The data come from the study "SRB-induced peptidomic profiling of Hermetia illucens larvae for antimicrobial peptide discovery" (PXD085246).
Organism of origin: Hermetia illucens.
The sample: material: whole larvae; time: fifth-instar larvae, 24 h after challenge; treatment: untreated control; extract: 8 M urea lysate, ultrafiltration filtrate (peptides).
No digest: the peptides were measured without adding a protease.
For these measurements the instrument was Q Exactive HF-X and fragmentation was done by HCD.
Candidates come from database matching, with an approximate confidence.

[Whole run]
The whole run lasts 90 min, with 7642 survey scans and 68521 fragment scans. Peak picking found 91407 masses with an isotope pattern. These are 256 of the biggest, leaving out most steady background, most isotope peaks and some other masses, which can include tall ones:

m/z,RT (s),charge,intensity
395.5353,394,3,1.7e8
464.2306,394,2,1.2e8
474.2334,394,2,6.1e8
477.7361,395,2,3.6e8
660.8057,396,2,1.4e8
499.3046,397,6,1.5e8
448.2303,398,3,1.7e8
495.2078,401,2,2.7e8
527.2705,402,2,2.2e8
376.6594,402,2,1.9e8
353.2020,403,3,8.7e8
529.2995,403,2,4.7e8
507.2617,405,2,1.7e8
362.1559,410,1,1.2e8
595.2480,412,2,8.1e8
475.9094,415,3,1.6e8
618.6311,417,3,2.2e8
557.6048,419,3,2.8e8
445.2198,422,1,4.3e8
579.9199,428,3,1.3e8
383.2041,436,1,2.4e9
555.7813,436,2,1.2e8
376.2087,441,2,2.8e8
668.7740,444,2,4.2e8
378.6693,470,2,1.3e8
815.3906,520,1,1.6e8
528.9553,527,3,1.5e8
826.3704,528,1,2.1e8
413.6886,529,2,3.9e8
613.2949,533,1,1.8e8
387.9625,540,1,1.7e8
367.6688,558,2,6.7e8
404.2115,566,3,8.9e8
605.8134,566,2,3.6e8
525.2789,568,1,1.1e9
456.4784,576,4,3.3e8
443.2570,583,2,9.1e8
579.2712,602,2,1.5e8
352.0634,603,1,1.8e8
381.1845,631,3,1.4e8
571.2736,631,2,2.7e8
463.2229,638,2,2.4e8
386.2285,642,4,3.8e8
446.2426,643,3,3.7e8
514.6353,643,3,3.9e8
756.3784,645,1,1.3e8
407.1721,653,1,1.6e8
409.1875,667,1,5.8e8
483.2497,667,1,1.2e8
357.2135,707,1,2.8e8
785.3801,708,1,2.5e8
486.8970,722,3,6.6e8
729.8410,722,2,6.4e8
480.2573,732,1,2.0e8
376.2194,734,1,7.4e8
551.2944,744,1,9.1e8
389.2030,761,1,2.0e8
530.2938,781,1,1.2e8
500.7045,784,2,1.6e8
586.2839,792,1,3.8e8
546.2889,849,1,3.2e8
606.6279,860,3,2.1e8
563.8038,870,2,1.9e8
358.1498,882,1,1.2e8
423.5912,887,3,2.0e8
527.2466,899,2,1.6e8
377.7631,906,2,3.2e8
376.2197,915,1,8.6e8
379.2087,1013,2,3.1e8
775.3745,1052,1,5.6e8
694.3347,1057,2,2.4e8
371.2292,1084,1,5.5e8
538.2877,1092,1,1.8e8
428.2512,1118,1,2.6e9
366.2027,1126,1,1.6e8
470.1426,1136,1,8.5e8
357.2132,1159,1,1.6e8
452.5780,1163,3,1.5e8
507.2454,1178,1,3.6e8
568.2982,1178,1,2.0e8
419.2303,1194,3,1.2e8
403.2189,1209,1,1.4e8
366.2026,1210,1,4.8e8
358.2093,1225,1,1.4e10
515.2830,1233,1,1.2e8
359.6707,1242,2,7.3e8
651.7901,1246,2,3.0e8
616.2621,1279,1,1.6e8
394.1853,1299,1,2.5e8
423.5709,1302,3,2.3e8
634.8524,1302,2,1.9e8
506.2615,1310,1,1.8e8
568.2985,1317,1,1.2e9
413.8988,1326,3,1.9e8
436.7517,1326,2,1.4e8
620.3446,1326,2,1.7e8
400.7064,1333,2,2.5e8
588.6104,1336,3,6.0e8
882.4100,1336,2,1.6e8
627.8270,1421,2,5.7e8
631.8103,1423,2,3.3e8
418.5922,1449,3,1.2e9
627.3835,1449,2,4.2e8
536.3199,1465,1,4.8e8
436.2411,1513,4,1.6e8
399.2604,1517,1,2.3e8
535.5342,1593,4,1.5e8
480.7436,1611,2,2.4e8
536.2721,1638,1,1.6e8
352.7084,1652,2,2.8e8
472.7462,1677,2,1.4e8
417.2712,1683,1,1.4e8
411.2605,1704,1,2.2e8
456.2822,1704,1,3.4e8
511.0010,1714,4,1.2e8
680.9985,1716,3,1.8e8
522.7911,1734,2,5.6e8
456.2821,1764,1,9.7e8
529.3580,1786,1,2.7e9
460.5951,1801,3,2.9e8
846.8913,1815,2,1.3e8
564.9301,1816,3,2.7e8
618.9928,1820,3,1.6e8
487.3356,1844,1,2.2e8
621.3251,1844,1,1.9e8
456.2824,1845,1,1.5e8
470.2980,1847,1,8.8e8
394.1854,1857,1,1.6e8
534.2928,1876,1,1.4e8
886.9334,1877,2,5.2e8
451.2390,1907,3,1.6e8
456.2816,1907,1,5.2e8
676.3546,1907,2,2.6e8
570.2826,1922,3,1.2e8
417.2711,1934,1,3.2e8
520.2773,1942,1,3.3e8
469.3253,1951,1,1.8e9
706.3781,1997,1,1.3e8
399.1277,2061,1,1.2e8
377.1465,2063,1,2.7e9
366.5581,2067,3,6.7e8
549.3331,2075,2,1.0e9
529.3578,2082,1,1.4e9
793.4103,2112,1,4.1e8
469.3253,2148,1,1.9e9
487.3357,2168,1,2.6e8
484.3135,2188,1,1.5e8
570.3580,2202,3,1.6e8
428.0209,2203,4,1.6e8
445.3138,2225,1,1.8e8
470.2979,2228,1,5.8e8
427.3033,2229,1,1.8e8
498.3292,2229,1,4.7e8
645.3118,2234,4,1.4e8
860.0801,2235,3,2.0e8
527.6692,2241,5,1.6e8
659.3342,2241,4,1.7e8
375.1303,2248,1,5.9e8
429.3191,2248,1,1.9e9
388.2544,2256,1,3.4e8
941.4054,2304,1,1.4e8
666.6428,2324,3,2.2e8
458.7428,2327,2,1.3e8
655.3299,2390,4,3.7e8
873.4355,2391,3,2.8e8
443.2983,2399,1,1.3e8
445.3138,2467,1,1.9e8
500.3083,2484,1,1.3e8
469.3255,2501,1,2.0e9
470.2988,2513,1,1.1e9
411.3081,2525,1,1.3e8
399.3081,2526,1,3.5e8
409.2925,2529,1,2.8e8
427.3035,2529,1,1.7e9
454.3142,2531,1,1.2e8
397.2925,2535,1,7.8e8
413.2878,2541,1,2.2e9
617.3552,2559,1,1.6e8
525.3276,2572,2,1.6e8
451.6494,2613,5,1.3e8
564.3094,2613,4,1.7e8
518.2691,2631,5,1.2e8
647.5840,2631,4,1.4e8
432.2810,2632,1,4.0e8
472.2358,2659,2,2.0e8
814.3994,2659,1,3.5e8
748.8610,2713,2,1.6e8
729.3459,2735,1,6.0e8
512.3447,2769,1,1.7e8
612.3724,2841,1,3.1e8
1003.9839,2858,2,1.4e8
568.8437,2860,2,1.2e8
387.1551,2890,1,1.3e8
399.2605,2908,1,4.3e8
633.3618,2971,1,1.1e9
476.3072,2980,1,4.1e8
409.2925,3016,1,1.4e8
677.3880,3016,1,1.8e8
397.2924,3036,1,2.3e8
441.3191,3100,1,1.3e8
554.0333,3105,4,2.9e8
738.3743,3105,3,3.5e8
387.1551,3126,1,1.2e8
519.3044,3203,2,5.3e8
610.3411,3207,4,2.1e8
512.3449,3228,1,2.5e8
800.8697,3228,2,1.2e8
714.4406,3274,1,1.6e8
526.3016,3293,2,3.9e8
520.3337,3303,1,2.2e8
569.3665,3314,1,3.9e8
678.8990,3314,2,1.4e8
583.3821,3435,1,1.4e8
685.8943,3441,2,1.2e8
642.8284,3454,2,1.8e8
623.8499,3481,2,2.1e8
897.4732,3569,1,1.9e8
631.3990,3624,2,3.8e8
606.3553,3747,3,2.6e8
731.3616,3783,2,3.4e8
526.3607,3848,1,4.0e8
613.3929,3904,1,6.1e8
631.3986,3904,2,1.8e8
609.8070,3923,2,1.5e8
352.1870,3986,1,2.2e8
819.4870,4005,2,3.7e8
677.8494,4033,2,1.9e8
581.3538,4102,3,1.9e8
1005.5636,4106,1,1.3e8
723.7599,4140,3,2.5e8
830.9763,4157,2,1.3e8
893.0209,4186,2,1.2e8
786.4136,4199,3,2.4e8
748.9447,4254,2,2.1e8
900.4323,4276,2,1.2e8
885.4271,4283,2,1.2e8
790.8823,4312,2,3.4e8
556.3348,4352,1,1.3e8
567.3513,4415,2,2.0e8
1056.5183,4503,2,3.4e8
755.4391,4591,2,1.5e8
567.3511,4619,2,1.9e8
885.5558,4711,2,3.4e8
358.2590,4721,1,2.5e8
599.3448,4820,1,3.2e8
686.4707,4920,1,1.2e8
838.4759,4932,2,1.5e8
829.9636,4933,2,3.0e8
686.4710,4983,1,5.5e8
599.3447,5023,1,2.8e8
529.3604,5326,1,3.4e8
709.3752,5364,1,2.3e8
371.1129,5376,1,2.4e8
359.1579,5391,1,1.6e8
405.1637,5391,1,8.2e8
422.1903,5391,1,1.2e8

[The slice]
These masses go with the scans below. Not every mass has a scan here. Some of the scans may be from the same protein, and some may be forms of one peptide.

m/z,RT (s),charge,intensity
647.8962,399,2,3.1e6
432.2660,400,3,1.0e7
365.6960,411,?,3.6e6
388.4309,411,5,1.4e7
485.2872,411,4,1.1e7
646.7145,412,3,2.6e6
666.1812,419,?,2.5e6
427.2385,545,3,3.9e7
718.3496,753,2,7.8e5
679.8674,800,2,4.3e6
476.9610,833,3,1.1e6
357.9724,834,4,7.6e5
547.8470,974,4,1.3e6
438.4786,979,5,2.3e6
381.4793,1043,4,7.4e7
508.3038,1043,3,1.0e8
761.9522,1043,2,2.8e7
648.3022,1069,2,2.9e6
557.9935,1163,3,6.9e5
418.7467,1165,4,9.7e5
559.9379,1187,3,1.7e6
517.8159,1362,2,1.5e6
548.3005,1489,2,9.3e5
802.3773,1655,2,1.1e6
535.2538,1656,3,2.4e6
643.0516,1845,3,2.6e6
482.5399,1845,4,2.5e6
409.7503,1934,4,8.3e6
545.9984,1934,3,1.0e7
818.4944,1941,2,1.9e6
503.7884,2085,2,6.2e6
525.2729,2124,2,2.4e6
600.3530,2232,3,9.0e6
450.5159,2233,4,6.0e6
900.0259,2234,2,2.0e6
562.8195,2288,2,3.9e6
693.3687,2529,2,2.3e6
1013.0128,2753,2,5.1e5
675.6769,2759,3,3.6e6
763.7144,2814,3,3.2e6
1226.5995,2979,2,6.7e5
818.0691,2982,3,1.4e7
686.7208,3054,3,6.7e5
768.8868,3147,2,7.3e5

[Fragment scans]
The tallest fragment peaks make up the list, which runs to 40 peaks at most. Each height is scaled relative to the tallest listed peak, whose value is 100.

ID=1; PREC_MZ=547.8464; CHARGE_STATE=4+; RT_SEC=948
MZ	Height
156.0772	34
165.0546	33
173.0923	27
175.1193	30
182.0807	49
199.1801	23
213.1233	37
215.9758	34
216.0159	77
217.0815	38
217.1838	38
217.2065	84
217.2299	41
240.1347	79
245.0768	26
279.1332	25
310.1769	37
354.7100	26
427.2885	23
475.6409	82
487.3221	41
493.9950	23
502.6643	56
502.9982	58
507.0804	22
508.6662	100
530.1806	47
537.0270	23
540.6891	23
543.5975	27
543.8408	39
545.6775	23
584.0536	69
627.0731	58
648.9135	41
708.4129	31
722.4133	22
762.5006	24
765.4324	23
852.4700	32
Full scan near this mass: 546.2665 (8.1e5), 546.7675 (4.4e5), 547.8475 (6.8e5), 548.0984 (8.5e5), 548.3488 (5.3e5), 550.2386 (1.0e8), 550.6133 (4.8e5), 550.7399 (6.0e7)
Best hit: GRVRTKTVKKAAKVIIEKY [highly likely]
Source protein: Small ribosomal subunit protein eS17 (HERILL_LOCUS5389, A0A7R8YRD0)
Peak annotations:
508.6662,b14+++
475.6409,b13+++
584.0536,b16+++
627.0731,b17+++
182.0807,y1
648.9135,b12++
310.1769,y2
543.5975,p-NH3++++
762.5006,b14++

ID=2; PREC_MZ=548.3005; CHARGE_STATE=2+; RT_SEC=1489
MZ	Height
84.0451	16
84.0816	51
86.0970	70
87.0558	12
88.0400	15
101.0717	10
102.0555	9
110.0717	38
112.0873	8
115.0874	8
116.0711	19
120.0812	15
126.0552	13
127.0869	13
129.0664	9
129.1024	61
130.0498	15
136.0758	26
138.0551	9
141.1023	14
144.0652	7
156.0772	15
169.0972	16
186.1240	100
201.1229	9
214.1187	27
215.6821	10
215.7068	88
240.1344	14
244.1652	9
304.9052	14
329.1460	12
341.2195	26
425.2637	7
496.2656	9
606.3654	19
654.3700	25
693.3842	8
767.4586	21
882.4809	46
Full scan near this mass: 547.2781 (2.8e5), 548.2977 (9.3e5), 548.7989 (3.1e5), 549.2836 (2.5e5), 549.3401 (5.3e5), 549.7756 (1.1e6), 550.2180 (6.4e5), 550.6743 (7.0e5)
Best hit: NVDLTQRHL [highly likely]
Source protein: Uncharacterized protein (HERILL_LOCUS7870, A0A7R8UQ69)
Peak annotations:
186.1240,a2
86.0970,imm(L/I)
882.4809,y7
110.0717,imm(H)
214.1187,b2
654.3700,y5
767.4586,y6
84.0451,imm(Q-NH3)
88.0400,imm(D)
329.1460,b3
87.0558,a1
101.0717,imm(Q)
112.0873,imm(R-NH3)
425.2637,y3

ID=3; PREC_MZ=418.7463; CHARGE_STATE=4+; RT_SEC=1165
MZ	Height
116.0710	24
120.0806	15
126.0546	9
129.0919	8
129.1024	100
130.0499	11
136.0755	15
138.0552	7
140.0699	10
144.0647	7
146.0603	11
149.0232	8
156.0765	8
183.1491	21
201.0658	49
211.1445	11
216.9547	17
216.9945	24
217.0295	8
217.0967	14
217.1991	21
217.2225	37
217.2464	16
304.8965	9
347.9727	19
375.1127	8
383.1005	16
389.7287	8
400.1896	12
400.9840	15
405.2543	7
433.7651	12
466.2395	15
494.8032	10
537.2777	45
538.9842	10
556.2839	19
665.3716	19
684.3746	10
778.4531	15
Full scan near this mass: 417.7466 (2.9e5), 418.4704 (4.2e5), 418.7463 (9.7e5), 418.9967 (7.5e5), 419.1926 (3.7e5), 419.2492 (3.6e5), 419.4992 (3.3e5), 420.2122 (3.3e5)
Best hit: GGGRIDKPILKAGRAY [highly likely]
Source protein: Large ribosomal subunit protein uL2 (HERILL_LOCUS4932, A0A7R8UJL8)
Peak annotations:
537.2777,y5
556.2839,b6
665.3716,y6
466.2395,y4
136.0755,imm(Y)
778.4531,y7
494.8032,y9++
684.3746,b7
538.9842,y15+++
156.0765,b4-NH3++
389.7287,y7++

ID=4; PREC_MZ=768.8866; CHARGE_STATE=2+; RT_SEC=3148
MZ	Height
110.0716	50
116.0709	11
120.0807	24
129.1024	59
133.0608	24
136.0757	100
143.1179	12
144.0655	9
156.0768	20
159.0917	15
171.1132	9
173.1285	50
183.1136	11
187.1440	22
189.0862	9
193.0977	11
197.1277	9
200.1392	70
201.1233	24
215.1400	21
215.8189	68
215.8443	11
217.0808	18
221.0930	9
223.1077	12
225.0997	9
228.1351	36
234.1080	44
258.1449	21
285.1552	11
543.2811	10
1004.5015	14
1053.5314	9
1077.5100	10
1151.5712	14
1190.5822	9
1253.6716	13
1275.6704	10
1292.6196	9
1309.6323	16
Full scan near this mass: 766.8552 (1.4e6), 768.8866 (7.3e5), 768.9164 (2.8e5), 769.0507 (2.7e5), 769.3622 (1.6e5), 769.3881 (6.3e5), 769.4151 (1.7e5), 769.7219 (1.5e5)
Best hit: NLGTFGTDRDLITN [almost certain]
Source protein: Uncharacterized protein (HERILL_LOCUS7870, A0A7R8UQ69)
Peak annotations:
200.1392,a2
234.1080,y2
228.1351,b2
120.0807,imm(F)
133.0608,y1
217.0808,y2-NH3
1309.6323,y12
1151.5712,y10
1004.5015,y9
285.1552,b3
1077.5100,b10
1190.5822,b11
1292.6196,y12-NH3

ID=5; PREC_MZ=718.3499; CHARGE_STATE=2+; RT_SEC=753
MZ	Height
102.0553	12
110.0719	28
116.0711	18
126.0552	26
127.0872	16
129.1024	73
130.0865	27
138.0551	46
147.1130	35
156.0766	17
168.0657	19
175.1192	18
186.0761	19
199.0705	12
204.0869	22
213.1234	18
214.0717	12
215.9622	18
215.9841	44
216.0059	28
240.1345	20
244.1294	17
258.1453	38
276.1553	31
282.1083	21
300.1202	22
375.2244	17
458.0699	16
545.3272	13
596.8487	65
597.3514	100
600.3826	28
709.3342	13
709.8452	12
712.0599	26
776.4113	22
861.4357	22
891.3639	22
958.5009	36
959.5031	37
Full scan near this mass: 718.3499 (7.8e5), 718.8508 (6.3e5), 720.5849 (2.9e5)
Best hit: (ac)-SSTEKNSDVAVEK [highly likely]
Source protein: Uncharacterized protein (HERILL_LOCUS3237, A0A7R8YNU8)
Peak annotations:
129.1024,y1-H2O
258.1453,y2-H2O
147.1130,y1
276.1553,y2
130.0865,y1-NH3
861.4357,y8
300.1202,b3-H2O
891.3639,b8
375.2244,y3
709.3342,p-H2O++
545.3272,y5
102.0553,a1
709.8452,p-NH3++
199.0705,b2-H2O

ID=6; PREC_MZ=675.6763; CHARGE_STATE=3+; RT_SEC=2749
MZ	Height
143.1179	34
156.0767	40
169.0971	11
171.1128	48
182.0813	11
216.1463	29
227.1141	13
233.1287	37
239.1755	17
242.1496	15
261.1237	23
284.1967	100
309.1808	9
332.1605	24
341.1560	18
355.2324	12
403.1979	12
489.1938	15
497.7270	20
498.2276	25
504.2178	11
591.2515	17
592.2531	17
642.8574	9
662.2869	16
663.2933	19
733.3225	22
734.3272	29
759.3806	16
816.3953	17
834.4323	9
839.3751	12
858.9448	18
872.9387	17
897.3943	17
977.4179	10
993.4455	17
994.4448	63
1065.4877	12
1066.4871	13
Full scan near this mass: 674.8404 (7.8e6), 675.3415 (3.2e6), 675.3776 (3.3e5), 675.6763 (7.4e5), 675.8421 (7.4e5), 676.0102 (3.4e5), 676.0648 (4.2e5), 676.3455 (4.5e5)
Best hit: DNKYGLGGRDRGIDNLVY [highly likely]
Source protein: Uncharacterized protein (HERILL_LOCUS7870, A0A7R8UQ69)
Peak annotations:
261.1237,b4++
816.3953,b15++
872.9387,b16++
759.3806,b14++
403.1979,b8++
182.0813,y1
504.2178,b4-NH3
834.4323,y15++
Another precursor seems to contribute: GIIAPYAASYNAH/2 at m/z 674.34, with y1 156.0767, b2 171.1128, y2 227.1141, b3 284.1967, y3 341.1560, b4 355.2324, y5 591.2515, y9 993.4455

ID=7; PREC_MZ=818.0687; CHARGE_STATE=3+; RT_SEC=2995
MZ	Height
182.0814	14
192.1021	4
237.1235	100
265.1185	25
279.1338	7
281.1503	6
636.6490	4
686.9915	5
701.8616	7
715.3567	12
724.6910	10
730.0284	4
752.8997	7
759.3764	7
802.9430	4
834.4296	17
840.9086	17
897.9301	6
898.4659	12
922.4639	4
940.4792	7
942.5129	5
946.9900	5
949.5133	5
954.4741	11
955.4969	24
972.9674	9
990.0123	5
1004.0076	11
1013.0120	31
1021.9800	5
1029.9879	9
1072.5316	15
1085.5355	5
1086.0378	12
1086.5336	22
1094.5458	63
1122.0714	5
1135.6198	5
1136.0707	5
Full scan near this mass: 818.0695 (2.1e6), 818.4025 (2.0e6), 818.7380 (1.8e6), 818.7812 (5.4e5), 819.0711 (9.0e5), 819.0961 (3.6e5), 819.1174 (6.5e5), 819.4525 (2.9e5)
Against scan 6, the neutral mass is about 427.18 Da heavier. The peaks in common include scan 6's y1 and y15++. Shifted by that mass, divided by the ion's charge: that scan's b14++ to 972.9674 (b17++ here), b15++ to 1029.9879 (b18++ here), b16++ to 1086.5336 (b19++ here).
Best hit: TYYDNKYGLGGRDRGIDNLVY [almost certain]
Source protein: Uncharacterized protein (HERILL_LOCUS7870, A0A7R8UQ69)
Peak annotations:
237.1235,a2
1094.5458,y19++
1013.0120,y18++
265.1185,b2
955.4969,y17++
1086.5336,b19++
834.4296,y15++
182.0814,y1
1086.0378,y19-NH3++
1004.0076,y18-H2O++
1029.9879,b18++
972.9674,b17++
752.8997,y14++
281.1503,y2
1085.5355,y19-H2O++
1136.0707,b20++
949.5133,y8
946.9900,y17-NH3++
730.0284,y19+++

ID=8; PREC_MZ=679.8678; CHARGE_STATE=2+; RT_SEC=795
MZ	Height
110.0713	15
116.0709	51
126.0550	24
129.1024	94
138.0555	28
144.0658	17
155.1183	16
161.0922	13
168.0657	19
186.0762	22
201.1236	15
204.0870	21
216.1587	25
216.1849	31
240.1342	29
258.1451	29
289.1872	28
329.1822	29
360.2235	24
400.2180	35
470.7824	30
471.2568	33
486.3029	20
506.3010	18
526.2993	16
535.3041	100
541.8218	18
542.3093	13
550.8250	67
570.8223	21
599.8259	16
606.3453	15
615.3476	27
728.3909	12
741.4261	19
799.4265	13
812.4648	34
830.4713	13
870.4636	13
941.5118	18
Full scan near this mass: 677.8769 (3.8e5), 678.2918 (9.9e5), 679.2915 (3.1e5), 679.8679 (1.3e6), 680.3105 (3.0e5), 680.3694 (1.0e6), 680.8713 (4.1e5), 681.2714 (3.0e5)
Best hit: KEEAAAAKAAAAEK [more likely than not]
Source protein: Uncharacterized protein (HERILL_LOCUS4069, A0A7R8UHL1), if the peptide is right
Peak annotations:
129.1024,y1-H2O
400.2180,b8++
812.4648,y9-H2O
471.2568,b10++
258.1451,b2
329.1822,y3-H2O
240.1342,b2-H2O
741.4261,y8-H2O
941.5118,b10
830.4713,y9
870.4636,b9
799.4265,b8

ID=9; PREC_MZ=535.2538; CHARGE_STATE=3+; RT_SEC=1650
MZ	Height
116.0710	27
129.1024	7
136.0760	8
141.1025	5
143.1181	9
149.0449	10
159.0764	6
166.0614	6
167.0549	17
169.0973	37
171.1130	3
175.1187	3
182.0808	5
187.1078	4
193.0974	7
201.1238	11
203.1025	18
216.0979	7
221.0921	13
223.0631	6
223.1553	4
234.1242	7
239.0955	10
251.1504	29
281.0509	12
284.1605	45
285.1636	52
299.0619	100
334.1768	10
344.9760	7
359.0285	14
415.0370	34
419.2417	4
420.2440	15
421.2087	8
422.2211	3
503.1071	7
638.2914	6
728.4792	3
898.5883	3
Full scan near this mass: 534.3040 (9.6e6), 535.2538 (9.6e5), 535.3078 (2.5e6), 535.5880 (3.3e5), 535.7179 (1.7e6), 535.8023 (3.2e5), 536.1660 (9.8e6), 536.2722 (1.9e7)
Best hit: TGGIGGVDNDWNKDR [highly likely]
Source protein: Uncharacterized protein (HERILL_LOCUS7870, A0A7R8UQ69)
Peak annotations:
216.0979,b3
638.2914,y11++
159.0764,b2
175.1187,y1

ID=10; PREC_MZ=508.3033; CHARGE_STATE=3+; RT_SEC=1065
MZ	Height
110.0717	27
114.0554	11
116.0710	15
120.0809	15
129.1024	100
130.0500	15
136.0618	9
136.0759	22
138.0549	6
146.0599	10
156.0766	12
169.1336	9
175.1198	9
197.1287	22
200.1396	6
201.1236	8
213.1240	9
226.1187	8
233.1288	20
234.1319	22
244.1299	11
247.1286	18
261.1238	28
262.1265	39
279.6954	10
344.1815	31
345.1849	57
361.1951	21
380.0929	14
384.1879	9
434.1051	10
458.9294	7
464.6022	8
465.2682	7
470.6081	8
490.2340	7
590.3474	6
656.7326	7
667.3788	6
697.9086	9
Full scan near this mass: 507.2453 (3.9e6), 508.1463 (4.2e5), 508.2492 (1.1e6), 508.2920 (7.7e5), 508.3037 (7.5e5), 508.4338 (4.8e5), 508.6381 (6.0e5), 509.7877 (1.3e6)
Best hit: KDKIKDKGIIHDL [highly likely]
Source protein: Uncharacterized protein (HERILL_LOCUS7870, A0A7R8UQ69)
Peak annotations:
110.0717,imm(H)
247.1286,y2
244.1299,b2
114.0554,b2-NH3++
384.1879,y3
697.9086,y12++
226.1187,b2-H2O
667.3788,y6

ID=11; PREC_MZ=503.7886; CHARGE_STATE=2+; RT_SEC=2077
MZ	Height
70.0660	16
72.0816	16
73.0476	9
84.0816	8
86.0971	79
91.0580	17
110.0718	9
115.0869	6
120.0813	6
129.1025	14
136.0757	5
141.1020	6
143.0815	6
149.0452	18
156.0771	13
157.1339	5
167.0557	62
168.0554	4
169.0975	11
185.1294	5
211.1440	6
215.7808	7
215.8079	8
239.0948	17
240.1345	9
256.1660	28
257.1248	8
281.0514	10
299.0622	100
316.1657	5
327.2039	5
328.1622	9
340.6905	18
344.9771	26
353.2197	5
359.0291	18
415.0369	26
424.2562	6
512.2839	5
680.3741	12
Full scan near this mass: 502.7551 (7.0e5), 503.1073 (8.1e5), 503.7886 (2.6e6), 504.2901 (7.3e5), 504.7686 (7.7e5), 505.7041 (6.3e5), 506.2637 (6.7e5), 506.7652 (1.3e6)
Best hit: AIAAPAIAAHT [almost certain]
Source protein: Cuticle protein (HERILL_LOCUS4047, A0A7R8YQ18)
Peak annotations:
86.0971,imm(L/I)
256.1660,b3
340.6905,y7++
70.0660,imm(P)
680.3741,y7
328.1622,y3
110.0718,imm(H)
240.1345,internal AAP
257.1248,y2
424.2562,b5
185.1294,b2
327.2039,b4
353.2197,internal IAAP
157.1339,a2
512.2839,y5

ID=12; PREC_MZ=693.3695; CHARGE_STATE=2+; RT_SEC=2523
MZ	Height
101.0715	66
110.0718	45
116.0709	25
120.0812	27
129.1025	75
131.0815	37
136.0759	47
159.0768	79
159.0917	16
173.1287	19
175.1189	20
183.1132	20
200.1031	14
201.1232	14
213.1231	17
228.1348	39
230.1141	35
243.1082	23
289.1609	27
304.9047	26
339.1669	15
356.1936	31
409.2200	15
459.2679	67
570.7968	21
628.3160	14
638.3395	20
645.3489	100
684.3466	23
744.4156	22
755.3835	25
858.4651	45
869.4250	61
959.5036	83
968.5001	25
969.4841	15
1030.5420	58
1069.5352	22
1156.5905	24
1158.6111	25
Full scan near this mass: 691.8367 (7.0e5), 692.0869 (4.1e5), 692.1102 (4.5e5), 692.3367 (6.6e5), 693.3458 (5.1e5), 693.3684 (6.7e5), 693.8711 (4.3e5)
Best hit: LNQATNVWGINR [almost certain]
Source protein: Uncharacterized protein (HERILL_LOCUS7870, A0A7R8UQ69)
Peak annotations:
645.3489,y5
959.5036,y8
459.2679,y4
101.0715,imm(Q)
1030.5420,y9
858.4651,y7
228.1348,b2
356.1936,b3
289.1609,y2
1158.6111,y10
243.1082,internal NQ
744.4156,y6
570.7968,y10-H2O++
175.1189,y1
159.0917,imm(W)
339.1669,b3-NH3
409.2200,b4-H2O
628.3160,y5-NH3
200.1031,internal QA

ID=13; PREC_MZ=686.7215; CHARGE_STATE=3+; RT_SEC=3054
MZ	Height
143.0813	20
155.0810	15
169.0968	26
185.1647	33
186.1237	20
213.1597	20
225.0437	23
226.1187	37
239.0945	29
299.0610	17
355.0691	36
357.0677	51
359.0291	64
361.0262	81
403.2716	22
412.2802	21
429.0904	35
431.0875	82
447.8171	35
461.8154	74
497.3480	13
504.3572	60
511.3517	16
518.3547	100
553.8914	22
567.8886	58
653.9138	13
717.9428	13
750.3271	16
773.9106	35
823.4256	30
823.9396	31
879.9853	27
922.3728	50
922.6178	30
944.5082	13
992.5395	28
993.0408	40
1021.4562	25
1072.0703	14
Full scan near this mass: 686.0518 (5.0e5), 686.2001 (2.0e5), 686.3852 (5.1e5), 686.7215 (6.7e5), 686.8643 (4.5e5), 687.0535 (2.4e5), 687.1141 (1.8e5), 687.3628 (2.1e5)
Best hit: (ac)-AAIRKKLVIVGDGACGKTCL [highly likely]
Source protein: Ras-like GTP-binding protein Rho1 (HERILL_LOCUS1086, A0A7R8UBQ6)
Peak annotations:
518.3547,b9++
461.8154,b8++
567.8886,b10++
922.6178,b8
403.2716,b7-H2O++
412.2802,b7++
717.9428,b14++
653.9138,b12++

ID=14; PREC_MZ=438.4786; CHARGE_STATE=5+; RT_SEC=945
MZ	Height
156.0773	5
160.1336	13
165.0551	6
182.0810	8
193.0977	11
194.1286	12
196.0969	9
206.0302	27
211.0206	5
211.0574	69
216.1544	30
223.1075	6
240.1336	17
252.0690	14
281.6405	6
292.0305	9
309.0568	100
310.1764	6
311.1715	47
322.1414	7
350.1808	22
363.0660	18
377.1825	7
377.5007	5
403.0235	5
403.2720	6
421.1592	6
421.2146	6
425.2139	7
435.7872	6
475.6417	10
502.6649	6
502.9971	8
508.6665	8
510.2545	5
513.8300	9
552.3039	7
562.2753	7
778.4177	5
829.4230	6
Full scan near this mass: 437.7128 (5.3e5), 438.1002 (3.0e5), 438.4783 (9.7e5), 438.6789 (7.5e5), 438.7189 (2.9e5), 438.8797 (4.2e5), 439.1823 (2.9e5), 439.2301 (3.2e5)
The same neutral mass as scan 1, at another charge and at about the same time. Shared peaks include scan 1's b13+++, b14+++, y1 and y2.
Best hit: GRVRTKTVKKAAKVIIEKY [highly likely]
Source protein: Small ribosomal subunit protein eS17 (HERILL_LOCUS5389, A0A7R8YRD0)
Peak annotations:
475.6417,b13+++
513.8300,b9++
508.6665,b14+++
182.0810,y1
552.3039,y4
310.1764,y2

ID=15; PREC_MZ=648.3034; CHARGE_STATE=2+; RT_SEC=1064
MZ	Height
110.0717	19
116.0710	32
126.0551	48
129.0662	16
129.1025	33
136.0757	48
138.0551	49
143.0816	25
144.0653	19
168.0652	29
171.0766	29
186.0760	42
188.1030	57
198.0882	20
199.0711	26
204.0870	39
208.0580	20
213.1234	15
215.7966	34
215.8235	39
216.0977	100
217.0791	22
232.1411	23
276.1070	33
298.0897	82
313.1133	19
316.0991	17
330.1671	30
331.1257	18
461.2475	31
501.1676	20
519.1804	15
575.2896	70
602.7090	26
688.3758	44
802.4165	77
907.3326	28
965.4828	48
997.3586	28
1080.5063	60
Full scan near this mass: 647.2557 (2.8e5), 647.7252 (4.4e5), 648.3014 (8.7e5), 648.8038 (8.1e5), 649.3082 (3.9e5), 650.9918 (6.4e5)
Best hit: NTDYNLNTQGR [almost certain]
Source protein: Uncharacterized protein (HERILL_LOCUS7870, A0A7R8UQ69)
Peak annotations:
216.0977,b2
802.4165,y7
575.2896,y5
1080.5063,y9
188.1030,a2
136.0757,imm(Y)
965.4828,y8
688.3758,y6
461.2475,y4
199.0711,b2-NH3
232.1411,y2
198.0882,b2-H2O
313.1133,b3-H2O
331.1257,b3

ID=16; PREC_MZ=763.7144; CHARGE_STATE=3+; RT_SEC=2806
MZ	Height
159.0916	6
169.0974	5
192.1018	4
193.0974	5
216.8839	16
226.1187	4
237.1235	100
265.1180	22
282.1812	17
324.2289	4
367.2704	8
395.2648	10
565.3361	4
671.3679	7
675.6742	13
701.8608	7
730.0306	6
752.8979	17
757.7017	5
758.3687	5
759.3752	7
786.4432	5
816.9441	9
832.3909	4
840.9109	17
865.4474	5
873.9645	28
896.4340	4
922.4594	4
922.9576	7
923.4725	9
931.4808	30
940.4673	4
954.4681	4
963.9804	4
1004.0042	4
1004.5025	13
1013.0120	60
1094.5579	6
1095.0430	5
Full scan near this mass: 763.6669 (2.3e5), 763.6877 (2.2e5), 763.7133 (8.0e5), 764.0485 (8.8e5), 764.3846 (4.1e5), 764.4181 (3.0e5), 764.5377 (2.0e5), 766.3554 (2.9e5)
Compared with scan 7, this peptide measures about 163.06 Da lighter. Recurring here: scan 7's b2. Shifted by that mass, divided by the ion's charge: scan 7's y8 to 786.4432 (y7 here), y14++ to 671.3679 (y13++ here), y15++ to 752.8979 (y14++ here), y17++ to 873.9645 (y16++ here), y18++ to 931.4808 (y17++ here).
Best hit: TYYDNKYGLGGRDRGIDNLV [highly likely]
Source protein: Uncharacterized protein (HERILL_LOCUS7870, A0A7R8UQ69)
Peak annotations:
237.1235,a2
1013.0120,y18++
931.4808,y17++
873.9645,y16++
265.1180,b2
752.8979,y14++
1004.5025,y18-NH3++
675.6742,y18+++
816.9441,y15++
922.9576,y17-NH3++
671.3679,y13++
1094.5579,y19++
730.0306,y19+++
865.4474,y16-NH3++
786.4432,y7
757.7017,p-H2O+++
1004.0042,y18-H2O++

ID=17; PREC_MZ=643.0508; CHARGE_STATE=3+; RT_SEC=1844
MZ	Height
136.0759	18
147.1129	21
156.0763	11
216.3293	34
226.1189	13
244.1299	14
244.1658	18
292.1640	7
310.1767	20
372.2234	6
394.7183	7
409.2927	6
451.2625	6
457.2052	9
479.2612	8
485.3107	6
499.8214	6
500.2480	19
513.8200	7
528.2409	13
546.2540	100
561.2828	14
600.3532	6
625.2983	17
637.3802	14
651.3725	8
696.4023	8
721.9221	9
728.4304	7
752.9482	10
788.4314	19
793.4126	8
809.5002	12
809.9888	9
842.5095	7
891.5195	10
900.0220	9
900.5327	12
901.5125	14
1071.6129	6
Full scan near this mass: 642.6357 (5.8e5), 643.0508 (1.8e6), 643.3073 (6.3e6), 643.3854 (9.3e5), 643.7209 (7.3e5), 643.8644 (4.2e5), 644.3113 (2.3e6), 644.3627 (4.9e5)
Compared with scan 10, the neutral mass is about 404.24 Da heavier. Recurring here: scan 10's b2. Shifted by that mass, divided by the ion's charge: scan 10's y2 to 651.3725 (y5 here), y3 to 788.4314 (y6 here), y6 to 1071.6129 (y9 here), y12++ to 900.0220 (y15++ here).
Best hit: KDKIKDKGIIHDLLYK [almost certain]
Source protein: Uncharacterized protein (HERILL_LOCUS7870, A0A7R8UQ69)
Peak annotations:
147.1129,y1
310.1767,y2
788.4314,y6
136.0759,imm(Y)
901.5125,y7
637.3802,p-NH3+++
244.1299,b2
226.1189,b2-H2O
809.5002,b14++
752.9482,b13++
891.5195,y15-NH3++
900.0220,y15++
721.9221,y12++
651.3725,y5
479.2612,internal IIHD
696.4023,b12++
513.8200,b9++
842.5095,y14++
394.7183,y6++
728.4304,b6
292.1640,y2-H2O
485.3107,b4
600.3532,y10++
372.2234,b3
451.2625,y7++
1071.6129,y9

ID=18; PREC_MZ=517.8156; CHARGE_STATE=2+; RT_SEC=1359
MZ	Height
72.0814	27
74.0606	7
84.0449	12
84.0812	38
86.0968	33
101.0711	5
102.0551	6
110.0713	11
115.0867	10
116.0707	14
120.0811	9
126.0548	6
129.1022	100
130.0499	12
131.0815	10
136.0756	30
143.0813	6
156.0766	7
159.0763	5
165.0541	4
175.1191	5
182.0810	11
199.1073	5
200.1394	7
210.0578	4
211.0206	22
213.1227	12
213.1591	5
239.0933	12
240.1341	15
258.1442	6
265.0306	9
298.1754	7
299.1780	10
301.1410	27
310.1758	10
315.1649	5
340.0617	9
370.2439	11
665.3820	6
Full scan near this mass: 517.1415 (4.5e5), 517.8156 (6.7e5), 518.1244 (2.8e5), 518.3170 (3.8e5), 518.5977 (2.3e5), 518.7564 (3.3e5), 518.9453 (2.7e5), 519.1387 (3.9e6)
Best hit: AAKVIIEKY [almost certain]
Source protein: Small ribosomal subunit protein eS17 (HERILL_LOCUS5389, A0A7R8YRD0)
Peak annotations:
84.0812,imm(K-NH3)
86.0968,imm(L/I)
136.0756,imm(Y)
72.0814,imm(V)
84.0449,imm(E-H2O)
370.2439,b4
182.0810,y1
115.0867,a2
310.1758,y2
665.3820,y5
102.0551,imm(E)
143.0813,b2

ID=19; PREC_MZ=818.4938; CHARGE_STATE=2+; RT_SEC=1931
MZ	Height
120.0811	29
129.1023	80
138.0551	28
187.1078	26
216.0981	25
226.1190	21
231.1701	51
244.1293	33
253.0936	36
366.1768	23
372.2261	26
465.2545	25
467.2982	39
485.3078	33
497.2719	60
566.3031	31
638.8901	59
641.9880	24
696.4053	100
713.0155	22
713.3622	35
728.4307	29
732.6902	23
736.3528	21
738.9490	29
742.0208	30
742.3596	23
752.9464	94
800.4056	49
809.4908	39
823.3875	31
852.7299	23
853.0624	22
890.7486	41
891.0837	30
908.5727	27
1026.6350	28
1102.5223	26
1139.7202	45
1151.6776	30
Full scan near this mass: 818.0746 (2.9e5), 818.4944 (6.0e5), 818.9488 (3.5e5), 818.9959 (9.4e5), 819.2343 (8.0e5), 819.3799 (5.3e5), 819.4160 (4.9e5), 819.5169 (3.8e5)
Compared with scan 17, this peptide measures about 291.16 Da lighter. Recurring here: scan 17's b2, b3, b4, b6, b12++ and b13++. Shifted by that mass: that scan's y6 to 497.2719 (y4 here).
Best hit: KDKIKDKGIIHDLL [almost certain]
Source protein: Uncharacterized protein (HERILL_LOCUS7870, A0A7R8UQ69)
Peak annotations:
696.4053,b12++
752.9464,b13++
497.2719,y4
638.8901,b11++
1139.7202,b10
467.2982,b4-H2O
809.4908,p-H2O++
253.0936,internal HD
485.3078,b4
244.1293,b2
1151.6776,y10
728.4307,b6
1026.6350,b9
372.2261,b3
366.1768,internal IHD
226.1190,b2-H2O

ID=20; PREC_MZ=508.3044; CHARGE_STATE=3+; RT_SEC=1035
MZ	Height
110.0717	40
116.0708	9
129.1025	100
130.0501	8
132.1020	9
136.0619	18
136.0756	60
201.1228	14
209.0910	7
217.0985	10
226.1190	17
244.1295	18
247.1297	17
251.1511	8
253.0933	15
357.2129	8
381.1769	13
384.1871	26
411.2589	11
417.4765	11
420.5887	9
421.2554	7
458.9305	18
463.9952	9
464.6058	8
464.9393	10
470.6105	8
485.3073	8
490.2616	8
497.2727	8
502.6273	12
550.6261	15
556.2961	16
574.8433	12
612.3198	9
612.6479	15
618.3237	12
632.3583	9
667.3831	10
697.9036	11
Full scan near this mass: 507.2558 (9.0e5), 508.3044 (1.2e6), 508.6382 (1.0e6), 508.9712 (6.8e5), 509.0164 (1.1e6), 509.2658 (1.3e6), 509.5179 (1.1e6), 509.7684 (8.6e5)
Same precursor as scan 10. Recurring here: scan 10's b2, y2, y3, y6 and y12++.
Best hit: KDKIKDKGIIHDL [almost certain]
Source protein: Uncharacterized protein (HERILL_LOCUS7870, A0A7R8UQ69)
Peak annotations:
110.0717,imm(H)
384.1871,y3
244.1295,b2
226.1190,b2-H2O
247.1297,y2
502.6273,p-NH3+++
697.9036,y12++
667.3831,y6
132.1020,y1
357.2129,internal DKI
485.3073,b4
497.2727,y4
421.2554,internal GIIH

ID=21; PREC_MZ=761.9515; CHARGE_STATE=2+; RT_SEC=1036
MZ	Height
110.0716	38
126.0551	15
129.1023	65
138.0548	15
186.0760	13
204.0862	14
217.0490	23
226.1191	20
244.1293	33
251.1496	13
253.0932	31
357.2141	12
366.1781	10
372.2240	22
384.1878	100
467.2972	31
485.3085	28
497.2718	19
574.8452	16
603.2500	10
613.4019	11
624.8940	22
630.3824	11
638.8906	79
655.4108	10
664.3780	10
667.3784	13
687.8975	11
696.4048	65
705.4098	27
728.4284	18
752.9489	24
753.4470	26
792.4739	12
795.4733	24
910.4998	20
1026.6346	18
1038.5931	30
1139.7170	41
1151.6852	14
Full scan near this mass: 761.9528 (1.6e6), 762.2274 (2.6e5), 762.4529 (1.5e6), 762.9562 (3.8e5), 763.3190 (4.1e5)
The same neutral mass as scan 10, at another charge and at about the same time. The peaks in common include scan 10's b2, y3 and y6.
Best hit: KDKIKDKGIIHDL [almost certain]
Source protein: Uncharacterized protein (HERILL_LOCUS7870, A0A7R8UQ69)
Peak annotations:
384.1878,y3
638.8906,b11++
696.4048,b12++
1139.7170,b10
110.0716,imm(H)
244.1293,b2
253.0932,internal HD
467.2972,b4-H2O
1038.5931,y9
485.3085,b4
753.4470,p-H2O++ M+1
752.9489,p-H2O++
795.4733,y7
372.2240,b3
910.4998,y8
226.1191,b2-H2O
497.2718,y4
1026.6346,b9
728.4284,b6
1151.6852,y10
251.1496,internal IH
667.3784,y6
357.2141,internal DKI
613.4019,b5
630.3824,b11-NH3++
687.8975,b12-NH3++
366.1781,y3-H2O

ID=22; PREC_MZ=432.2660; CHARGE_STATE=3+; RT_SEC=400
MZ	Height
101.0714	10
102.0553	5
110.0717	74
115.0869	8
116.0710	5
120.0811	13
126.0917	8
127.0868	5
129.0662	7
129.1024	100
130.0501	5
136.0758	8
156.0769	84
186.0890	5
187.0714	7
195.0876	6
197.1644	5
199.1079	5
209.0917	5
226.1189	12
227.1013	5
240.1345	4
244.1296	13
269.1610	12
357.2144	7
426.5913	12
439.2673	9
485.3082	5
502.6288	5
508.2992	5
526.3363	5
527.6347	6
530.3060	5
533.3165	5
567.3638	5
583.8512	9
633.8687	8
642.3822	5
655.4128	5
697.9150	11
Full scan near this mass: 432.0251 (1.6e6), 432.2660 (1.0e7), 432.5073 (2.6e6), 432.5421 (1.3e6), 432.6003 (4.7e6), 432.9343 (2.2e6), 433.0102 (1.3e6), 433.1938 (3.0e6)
Compared with scan 10, this peptide measures about 228.11 Da lighter. Shared peaks include scan 10's b2. Moved by the same mass, divided by the ion's charge: scan 10's y3 to 156.0769 (y1 here), y6 to 439.2673 (y4 here), y12++ to 583.8512 (y10++ here).
Best hit: KDKIKDKGIIH [almost certain]
Source protein: Uncharacterized protein (HERILL_LOCUS7870, A0A7R8UQ69)
Peak annotations:
156.0769,y1
110.0717,imm(H)
244.1296,b2
226.1189,b2-H2O
269.1610,y2
426.5913,p-NH3+++
439.2673,y4
583.8512,y10++
357.2144,internal DKI
227.1013,b2-NH3
567.3638,y5
526.3363,y9++
485.3082,b4

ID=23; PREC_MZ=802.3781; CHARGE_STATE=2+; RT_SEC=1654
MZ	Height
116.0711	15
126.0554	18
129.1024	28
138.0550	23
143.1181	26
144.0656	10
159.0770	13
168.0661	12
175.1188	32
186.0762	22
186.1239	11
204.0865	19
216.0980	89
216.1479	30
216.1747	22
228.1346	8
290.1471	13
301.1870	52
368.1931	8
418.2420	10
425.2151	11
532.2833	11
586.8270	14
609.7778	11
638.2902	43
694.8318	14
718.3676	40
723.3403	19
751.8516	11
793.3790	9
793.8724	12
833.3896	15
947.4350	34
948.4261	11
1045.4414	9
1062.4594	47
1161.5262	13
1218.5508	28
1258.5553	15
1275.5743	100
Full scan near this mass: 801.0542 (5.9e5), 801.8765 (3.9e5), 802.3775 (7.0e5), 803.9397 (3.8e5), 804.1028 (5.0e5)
The same neutral mass as scan 9, at another charge and at about the same time. The peaks in common include that scan's b2, b3, y1 and y11++.
Best hit: TGGIGGVDNDWNKDR [almost certain]
Source protein: Uncharacterized protein (HERILL_LOCUS7870, A0A7R8UQ69)
Peak annotations:
1275.5743,y11
216.0980,b3
1062.4594,y8
638.2902,y11++
718.3676,y5
947.4350,y7
175.1188,y1
1218.5508,y10
723.3403,y13++
1258.5553,y11-NH3
833.3896,y6
694.8318,y12++
1161.5262,y9
290.1471,y2
159.0770,b2
793.8724,p-NH3++
425.2151,b6-H2O
532.2833,y4
609.7778,y10++
751.8516,y14++
418.2420,y3
793.3790,p-H2O++
1045.4414,y8-NH3
228.1346,internal GGI
368.1931,b5-H2O

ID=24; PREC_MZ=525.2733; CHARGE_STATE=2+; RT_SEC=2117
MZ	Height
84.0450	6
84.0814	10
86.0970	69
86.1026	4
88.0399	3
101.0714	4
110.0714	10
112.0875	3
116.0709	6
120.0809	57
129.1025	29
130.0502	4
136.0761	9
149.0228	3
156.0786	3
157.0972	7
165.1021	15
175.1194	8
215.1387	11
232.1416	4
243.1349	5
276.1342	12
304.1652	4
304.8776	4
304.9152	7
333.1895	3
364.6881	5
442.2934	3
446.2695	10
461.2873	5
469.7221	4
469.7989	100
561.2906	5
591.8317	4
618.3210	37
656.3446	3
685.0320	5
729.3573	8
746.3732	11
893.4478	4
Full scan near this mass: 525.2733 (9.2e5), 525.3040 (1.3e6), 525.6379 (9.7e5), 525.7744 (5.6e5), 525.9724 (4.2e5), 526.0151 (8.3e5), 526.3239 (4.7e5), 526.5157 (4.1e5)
Best hit: GVFQGDLTGR [almost certain]
Source protein: Uncharacterized protein (HERILL_LOCUS7870, A0A7R8UQ69)
Peak annotations:
86.0970,imm(L/I)
120.0809,imm(F)
618.3210,y6
129.1025,a2
276.1342,internal FQ
215.1387,internal LT
746.3732,y7
446.2695,y4
729.3573,y7-NH3
175.1194,y1
157.0972,b2
84.0450,imm(Q-NH3)
364.6881,y7-H2O++
561.2906,y5
893.4478,y8
101.0714,imm(Q)
232.1416,y2
304.1652,b3
333.1895,y3
112.0875,imm(R-NH3)
88.0399,imm(D)

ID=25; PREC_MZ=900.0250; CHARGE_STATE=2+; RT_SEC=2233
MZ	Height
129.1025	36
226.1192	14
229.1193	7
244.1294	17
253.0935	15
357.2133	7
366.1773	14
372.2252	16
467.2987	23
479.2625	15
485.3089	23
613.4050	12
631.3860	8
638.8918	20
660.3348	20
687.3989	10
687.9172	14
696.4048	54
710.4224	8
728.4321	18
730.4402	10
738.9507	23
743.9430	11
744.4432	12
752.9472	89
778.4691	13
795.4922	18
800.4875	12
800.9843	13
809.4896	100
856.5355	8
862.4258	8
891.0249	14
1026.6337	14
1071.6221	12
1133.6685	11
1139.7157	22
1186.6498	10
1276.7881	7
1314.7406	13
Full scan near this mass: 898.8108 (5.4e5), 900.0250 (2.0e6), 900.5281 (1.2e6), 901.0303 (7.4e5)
Against scan 17, the neutral mass is about 128.10 Da lighter. The peaks in common include that scan's b2, b3, b4, b6, b12++, b13++ and b14++. Moved by the same mass, divided by the ion's charge: that scan's y6 to 660.3348 (y5 here), y14++ to 778.4691 (y13++ here).
Best hit: KDKIKDKGIIHDLLY [almost certain]
Source protein: Uncharacterized protein (HERILL_LOCUS7870, A0A7R8UQ69)
Peak annotations:
809.4896,b14++
752.9472,b13++
696.4048,b12++
485.3089,b4
467.2987,b4-H2O
1139.7157,b10
638.8918,b11++
660.3348,y5
728.4321,b6
244.1294,b2
372.2252,b3
479.2625,internal IIHD
253.0935,internal HD
891.0249,p-H2O++
366.1773,internal IHD
1026.6337,b9
226.1192,b2-H2O
800.9843,b14-NH3++
1314.7406,y11
778.4691,y13++
800.4875,b14-H2O++
1071.6221,y9
613.4050,b5
744.4432,b13-H2O++ M+1
743.9430,b13-H2O++
687.3989,b12-H2O++
1186.6498,y10
710.4224,b6-H2O
229.1193,internal DL
357.2133,internal DKI

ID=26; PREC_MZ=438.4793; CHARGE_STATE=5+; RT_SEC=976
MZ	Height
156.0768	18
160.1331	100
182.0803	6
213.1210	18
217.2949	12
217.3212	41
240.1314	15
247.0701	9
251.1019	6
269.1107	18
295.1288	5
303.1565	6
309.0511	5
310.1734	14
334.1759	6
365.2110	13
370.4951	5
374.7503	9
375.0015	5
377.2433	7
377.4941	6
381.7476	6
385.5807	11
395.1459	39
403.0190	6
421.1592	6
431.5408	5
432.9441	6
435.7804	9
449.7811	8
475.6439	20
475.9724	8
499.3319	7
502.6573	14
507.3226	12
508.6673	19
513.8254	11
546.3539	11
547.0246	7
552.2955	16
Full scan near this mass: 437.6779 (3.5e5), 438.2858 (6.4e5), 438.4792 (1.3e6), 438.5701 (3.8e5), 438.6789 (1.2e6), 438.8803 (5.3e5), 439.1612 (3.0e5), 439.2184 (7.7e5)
The same precursor as scan 14. The peaks in common include that scan's b9++, b13+++, b14+++, y1, y2 and y4.
Best hit: GRVRTKTVKKAAKVIIEKY [almost certain]
Source protein: Small ribosomal subunit protein eS17 (HERILL_LOCUS5389, A0A7R8YRD0)
Peak annotations:
475.6439,b13+++
508.6673,b14+++
552.2955,y4
310.1734,y2
513.8254,b9++
385.5807,b10+++
546.3539,b15+++
449.7811,b8++
432.9441,b12+++
182.0803,y1

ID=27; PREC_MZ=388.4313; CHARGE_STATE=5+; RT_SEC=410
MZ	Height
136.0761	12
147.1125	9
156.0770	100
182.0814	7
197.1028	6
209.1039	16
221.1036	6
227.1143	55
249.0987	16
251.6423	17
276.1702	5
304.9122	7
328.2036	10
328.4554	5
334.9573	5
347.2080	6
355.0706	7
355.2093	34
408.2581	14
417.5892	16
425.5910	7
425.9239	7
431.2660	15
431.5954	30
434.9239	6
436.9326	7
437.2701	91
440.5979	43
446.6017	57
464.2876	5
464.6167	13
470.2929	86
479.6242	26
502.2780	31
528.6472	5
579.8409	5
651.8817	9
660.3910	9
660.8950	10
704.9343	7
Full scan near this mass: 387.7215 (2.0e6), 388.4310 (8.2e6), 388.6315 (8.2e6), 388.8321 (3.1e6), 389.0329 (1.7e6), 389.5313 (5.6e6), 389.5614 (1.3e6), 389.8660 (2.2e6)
Best hit: GRVIRAQRKGAGSVFKAH [highly likely]
Source protein: Large ribosomal subunit protein uL2 (HERILL_LOCUS4932, A0A7R8UJL8)
Peak annotations:
156.0770,y1
446.6017,b13+++
227.1143,y2
355.2093,y3
502.2780,y4
479.6242,b14+++
251.6423,y4++
209.1039,y2-H2O
417.5892,b12+++
660.8950,b13-H2O++ M+1
660.3910,b13-H2O++
197.1028,b2-NH3
347.2080,internal FKA
276.1702,internal FK
528.6472,b15+++

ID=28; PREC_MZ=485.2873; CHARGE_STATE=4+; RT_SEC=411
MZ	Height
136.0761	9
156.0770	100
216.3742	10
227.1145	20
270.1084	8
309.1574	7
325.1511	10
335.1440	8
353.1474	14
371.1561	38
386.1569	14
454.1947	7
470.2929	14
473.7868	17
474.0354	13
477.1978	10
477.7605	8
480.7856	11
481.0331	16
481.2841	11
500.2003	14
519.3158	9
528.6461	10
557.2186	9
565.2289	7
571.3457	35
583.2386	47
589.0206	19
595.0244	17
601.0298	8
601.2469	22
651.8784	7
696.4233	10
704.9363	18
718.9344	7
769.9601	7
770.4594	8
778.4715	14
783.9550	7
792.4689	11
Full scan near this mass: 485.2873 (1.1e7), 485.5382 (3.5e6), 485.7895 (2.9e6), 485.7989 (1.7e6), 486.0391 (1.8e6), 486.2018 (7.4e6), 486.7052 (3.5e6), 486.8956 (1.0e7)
Same neutral mass as scan 27, at another charge and at about the same time. Recurring here: that scan's b15+++, y1 and y2.
Best hit: GRVIRAQRKGAGSVFKAH [about even]
Source protein: Large ribosomal subunit protein uL2 (HERILL_LOCUS4932, A0A7R8UJL8), if the peptide is right
Peak annotations:
156.0770,y1
571.3457,b16+++
227.1145,y2
595.0244,b17+++
481.0331,p-NH3++++
481.2841,p-NH3++++ M+1
792.4689,b15++
480.7856,p-H2O++++
528.6461,b15+++
783.9550,b15-NH3++
718.9344,b14++

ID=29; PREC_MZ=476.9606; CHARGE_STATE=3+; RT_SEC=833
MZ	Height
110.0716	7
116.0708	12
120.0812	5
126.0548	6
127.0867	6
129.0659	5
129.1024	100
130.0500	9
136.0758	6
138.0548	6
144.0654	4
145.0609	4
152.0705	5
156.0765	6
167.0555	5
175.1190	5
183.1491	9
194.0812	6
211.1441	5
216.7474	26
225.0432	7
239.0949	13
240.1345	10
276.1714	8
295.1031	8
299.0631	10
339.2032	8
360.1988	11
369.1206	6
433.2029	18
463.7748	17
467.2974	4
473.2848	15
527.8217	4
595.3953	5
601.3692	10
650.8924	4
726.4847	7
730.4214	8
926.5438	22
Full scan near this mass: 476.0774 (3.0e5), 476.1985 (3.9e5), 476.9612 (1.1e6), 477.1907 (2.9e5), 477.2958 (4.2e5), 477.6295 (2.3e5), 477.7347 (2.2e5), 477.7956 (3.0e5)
Best hit: KVFKPVEKLGQR [almost certain]
Source protein: Uncharacterized protein (HERILL_LOCUS13342, A0A7R8V102)
Peak annotations:
926.5438,y8
463.7748,y8++
473.2848,y4
360.1988,y3
730.4214,y6
175.1190,y1
120.0812,imm(F)
211.1441,b2-NH3
650.8924,y11++
527.8217,y9++

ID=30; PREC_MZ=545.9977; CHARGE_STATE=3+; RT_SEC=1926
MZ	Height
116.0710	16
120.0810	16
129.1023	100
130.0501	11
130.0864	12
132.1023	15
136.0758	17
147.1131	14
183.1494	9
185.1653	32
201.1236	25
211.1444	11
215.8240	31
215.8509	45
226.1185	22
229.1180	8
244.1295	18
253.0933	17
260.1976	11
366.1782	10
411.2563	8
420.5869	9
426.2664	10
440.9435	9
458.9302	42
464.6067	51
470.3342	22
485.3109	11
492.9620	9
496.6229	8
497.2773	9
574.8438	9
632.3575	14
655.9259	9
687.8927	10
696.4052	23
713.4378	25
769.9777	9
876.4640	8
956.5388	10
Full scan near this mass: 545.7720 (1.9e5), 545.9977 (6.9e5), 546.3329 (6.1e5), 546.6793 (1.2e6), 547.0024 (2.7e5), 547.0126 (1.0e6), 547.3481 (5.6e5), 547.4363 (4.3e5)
The same neutral mass as scan 19, at another charge and at about the same time. Recurring here: that scan's b2, b4, b12++ and y4.
Best hit: KDKIKDKGIIHDLL [highly likely]
Source protein: Uncharacterized protein (HERILL_LOCUS7870, A0A7R8UQ69)
Peak annotations:
696.4052,b12++
226.1185,b2-H2O
244.1295,b2
132.1023,y1
485.3109,b4
687.8927,b12-NH3++
497.2773,y4

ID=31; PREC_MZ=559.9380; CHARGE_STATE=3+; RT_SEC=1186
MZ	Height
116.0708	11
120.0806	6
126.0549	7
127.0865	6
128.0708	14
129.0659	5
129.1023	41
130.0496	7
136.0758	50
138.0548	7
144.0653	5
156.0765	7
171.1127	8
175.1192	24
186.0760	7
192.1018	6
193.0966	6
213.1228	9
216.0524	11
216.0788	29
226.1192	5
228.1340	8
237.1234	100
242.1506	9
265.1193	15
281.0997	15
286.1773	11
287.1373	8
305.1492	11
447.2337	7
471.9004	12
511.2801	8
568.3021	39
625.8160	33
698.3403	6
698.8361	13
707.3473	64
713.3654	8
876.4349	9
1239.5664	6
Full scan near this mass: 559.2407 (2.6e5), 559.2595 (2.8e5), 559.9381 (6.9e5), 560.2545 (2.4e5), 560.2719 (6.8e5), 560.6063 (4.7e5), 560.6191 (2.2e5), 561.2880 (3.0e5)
Relative to scan 16, this peptide measures about 611.33 Da lighter. Recurring here: that scan's b2. Moved by the same mass, divided by the ion's charge: scan 16's y7 to 175.1192 (y1 here), y14++ to 447.2337 (y8++ here), y15++ to 511.2801 (y9++ here), y16++ to 568.3021 (y10++ here), y17++ to 625.8160 (y11++ here).
Best hit: TYYDNKYGLGGRDR [highly likely]
Source protein: Uncharacterized protein (HERILL_LOCUS7870, A0A7R8UQ69)
Peak annotations:
237.1234,a2
707.3473,y12++
136.0758,imm(Y)
568.3021,y10++
625.8160,y11++
175.1192,y1
265.1193,b2
698.8361,y12-NH3++
471.9004,y12+++
876.4349,y8-NH3
511.2801,y9++
171.1127,internal GL
228.1340,internal GLG
713.3654,y7-NH3
447.2337,y8++
698.3403,y12-H2O++

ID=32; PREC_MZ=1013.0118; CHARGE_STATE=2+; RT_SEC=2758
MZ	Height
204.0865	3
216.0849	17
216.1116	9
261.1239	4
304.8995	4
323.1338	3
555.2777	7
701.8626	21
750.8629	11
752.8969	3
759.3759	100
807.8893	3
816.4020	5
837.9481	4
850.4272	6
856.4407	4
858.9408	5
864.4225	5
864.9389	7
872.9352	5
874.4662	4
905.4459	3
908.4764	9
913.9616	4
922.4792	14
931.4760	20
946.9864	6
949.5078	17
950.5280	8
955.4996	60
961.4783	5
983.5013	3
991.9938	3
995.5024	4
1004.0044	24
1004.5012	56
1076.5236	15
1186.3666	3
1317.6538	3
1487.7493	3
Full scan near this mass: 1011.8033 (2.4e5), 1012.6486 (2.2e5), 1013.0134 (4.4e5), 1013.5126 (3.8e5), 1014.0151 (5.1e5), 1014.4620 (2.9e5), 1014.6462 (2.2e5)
Same neutral mass as scan 6, in a different charge state and at about the same time. Shared peaks include scan 6's b14++, b15++ and b16++.
Best hit: DNKYGLGGRDRGIDNLVY [almost certain]
Source protein: Uncharacterized protein (HERILL_LOCUS7870, A0A7R8UQ69)
Peak annotations:
759.3759,b14++
955.4996,y17++
1004.5012,p-NH3++
1004.0044,p-H2O++
701.8626,b13++
949.5078,y8
1076.5236,b10
922.4792,b17++
750.8629,b14-NH3++
946.9864,y17-NH3++
864.4225,b16-NH3++
816.4020,b15++
872.9352,b16++
961.4783,b9
913.9616,b17-NH3++
1317.6538,y12-NH3
807.8893,b15-NH3++
752.8969,y14++
1487.7493,y14-NH3

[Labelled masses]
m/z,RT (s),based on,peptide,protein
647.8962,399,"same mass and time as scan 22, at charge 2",KDKIKDKGIIH,Uncharacterized protein (A0A7R8UQ69)
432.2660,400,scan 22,KDKIKDKGIIH,Uncharacterized protein (A0A7R8UQ69)
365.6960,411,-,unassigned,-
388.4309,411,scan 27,GRVIRAQRKGAGSVFKAH,Large ribosomal subunit protein uL2 (A0A7R8UJL8)
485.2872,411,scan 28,GRVIRAQRKGAGSVFKAH (uncertain),"Large ribosomal subunit protein uL2 (A0A7R8UJL8), if the peptide is right"
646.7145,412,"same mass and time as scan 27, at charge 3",GRVIRAQRKGAGSVFKAH,Large ribosomal subunit protein uL2 (A0A7R8UJL8)
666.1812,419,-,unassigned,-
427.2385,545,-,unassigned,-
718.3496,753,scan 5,(ac)-SSTEKNSDVAVEK,Uncharacterized protein (A0A7R8YNU8)
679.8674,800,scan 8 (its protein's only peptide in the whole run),KEEAAAAKAAAAEK (uncertain),"Uncharacterized protein (A0A7R8UHL1), if the peptide is right (rests on one peptide)"
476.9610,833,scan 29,KVFKPVEKLGQR,Uncharacterized protein (A0A7R8V102)
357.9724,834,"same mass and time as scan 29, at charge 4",KVFKPVEKLGQR,Uncharacterized protein (A0A7R8V102)
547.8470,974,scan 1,GRVRTKTVKKAAKVIIEKY,Small ribosomal subunit protein eS17 (A0A7R8YRD0)
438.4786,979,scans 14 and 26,GRVRTKTVKKAAKVIIEKY,Small ribosomal subunit protein eS17 (A0A7R8YRD0)
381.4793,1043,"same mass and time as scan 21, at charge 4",KDKIKDKGIIHDL,Uncharacterized protein (A0A7R8UQ69)
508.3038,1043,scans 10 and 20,KDKIKDKGIIHDL,Uncharacterized protein (A0A7R8UQ69)
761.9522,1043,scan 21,KDKIKDKGIIHDL,Uncharacterized protein (A0A7R8UQ69)
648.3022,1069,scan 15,NTDYNLNTQGR,Uncharacterized protein (A0A7R8UQ69)
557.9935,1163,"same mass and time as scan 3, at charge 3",GGGRIDKPILKAGRAY,Large ribosomal subunit protein uL2 (A0A7R8UJL8)
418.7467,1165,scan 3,GGGRIDKPILKAGRAY,Large ribosomal subunit protein uL2 (A0A7R8UJL8)
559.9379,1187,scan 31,TYYDNKYGLGGRDR,Uncharacterized protein (A0A7R8UQ69)
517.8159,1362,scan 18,AAKVIIEKY,Small ribosomal subunit protein eS17 (A0A7R8YRD0)
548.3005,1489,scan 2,NVDLTQRHL,Uncharacterized protein (A0A7R8UQ69)
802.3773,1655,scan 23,TGGIGGVDNDWNKDR,Uncharacterized protein (A0A7R8UQ69)
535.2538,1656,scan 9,TGGIGGVDNDWNKDR,Uncharacterized protein (A0A7R8UQ69)
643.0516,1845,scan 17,KDKIKDKGIIHDLLYK,Uncharacterized protein (A0A7R8UQ69)
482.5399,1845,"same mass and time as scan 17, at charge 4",KDKIKDKGIIHDLLYK,Uncharacterized protein (A0A7R8UQ69)
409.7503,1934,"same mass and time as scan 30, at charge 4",KDKIKDKGIIHDLL,Uncharacterized protein (A0A7R8UQ69)
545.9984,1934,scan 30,KDKIKDKGIIHDLL,Uncharacterized protein (A0A7R8UQ69)
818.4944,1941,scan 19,KDKIKDKGIIHDLL,Uncharacterized protein (A0A7R8UQ69)
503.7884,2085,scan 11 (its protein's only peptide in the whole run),AIAAPAIAAHT,Cuticle protein (A0A7R8YQ18) (rests on one peptide)
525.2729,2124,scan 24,GVFQGDLTGR,Uncharacterized protein (A0A7R8UQ69)
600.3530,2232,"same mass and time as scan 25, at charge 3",KDKIKDKGIIHDLLY,Uncharacterized protein (A0A7R8UQ69)
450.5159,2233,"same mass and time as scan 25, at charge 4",KDKIKDKGIIHDLLY,Uncharacterized protein (A0A7R8UQ69)
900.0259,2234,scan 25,KDKIKDKGIIHDLLY,Uncharacterized protein (A0A7R8UQ69)
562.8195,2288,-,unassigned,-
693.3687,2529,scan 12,LNQATNVWGINR,Uncharacterized protein (A0A7R8UQ69)
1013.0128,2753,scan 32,DNKYGLGGRDRGIDNLVY,Uncharacterized protein (A0A7R8UQ69)
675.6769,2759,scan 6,DNKYGLGGRDRGIDNLVY,Uncharacterized protein (A0A7R8UQ69)
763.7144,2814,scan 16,TYYDNKYGLGGRDRGIDNLV,Uncharacterized protein (A0A7R8UQ69)
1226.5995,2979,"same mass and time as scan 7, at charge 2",TYYDNKYGLGGRDRGIDNLVY,Uncharacterized protein (A0A7R8UQ69)
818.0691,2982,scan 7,TYYDNKYGLGGRDRGIDNLVY,Uncharacterized protein (A0A7R8UQ69)
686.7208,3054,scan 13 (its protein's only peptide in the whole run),(ac)-AAIRKKLVIVGDGACGKTCL,Ras-like GTP-binding protein Rho1 (A0A7R8UBQ6) (rests on one peptide)
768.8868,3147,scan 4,NLGTFGTDRDLITN,Uncharacterized protein (A0A7R8UQ69)

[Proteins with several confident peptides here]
- Scans 1, 14, 18 and 26: 2 peptides of Small ribosomal subunit protein eS17 (HERILL_LOCUS5389, A0A7R8YRD0). These scans cover residues 2-20 of its 188 residues.
- Scans 2, 4, 6, 7, 9, 10, 12, 15, 16, 17, 19, 20, 21, 22, 23, 24, 25, 30, 31 and 32: 15 peptides of Uncharacterized protein (HERILL_LOCUS7870, A0A7R8UQ69). These scans cover residues 16-31, 54-62, 150-175, 213-222, 230-244 and 338-369 of its 369 residues.
- Scans 3 and 27: 2 peptides of Large ribosomal subunit protein uL2 (HERILL_LOCUS4932, A0A7R8UJL8). These scans cover residues 2-19 and 171-186 of its 258 residues. Scan 28 may belong here too.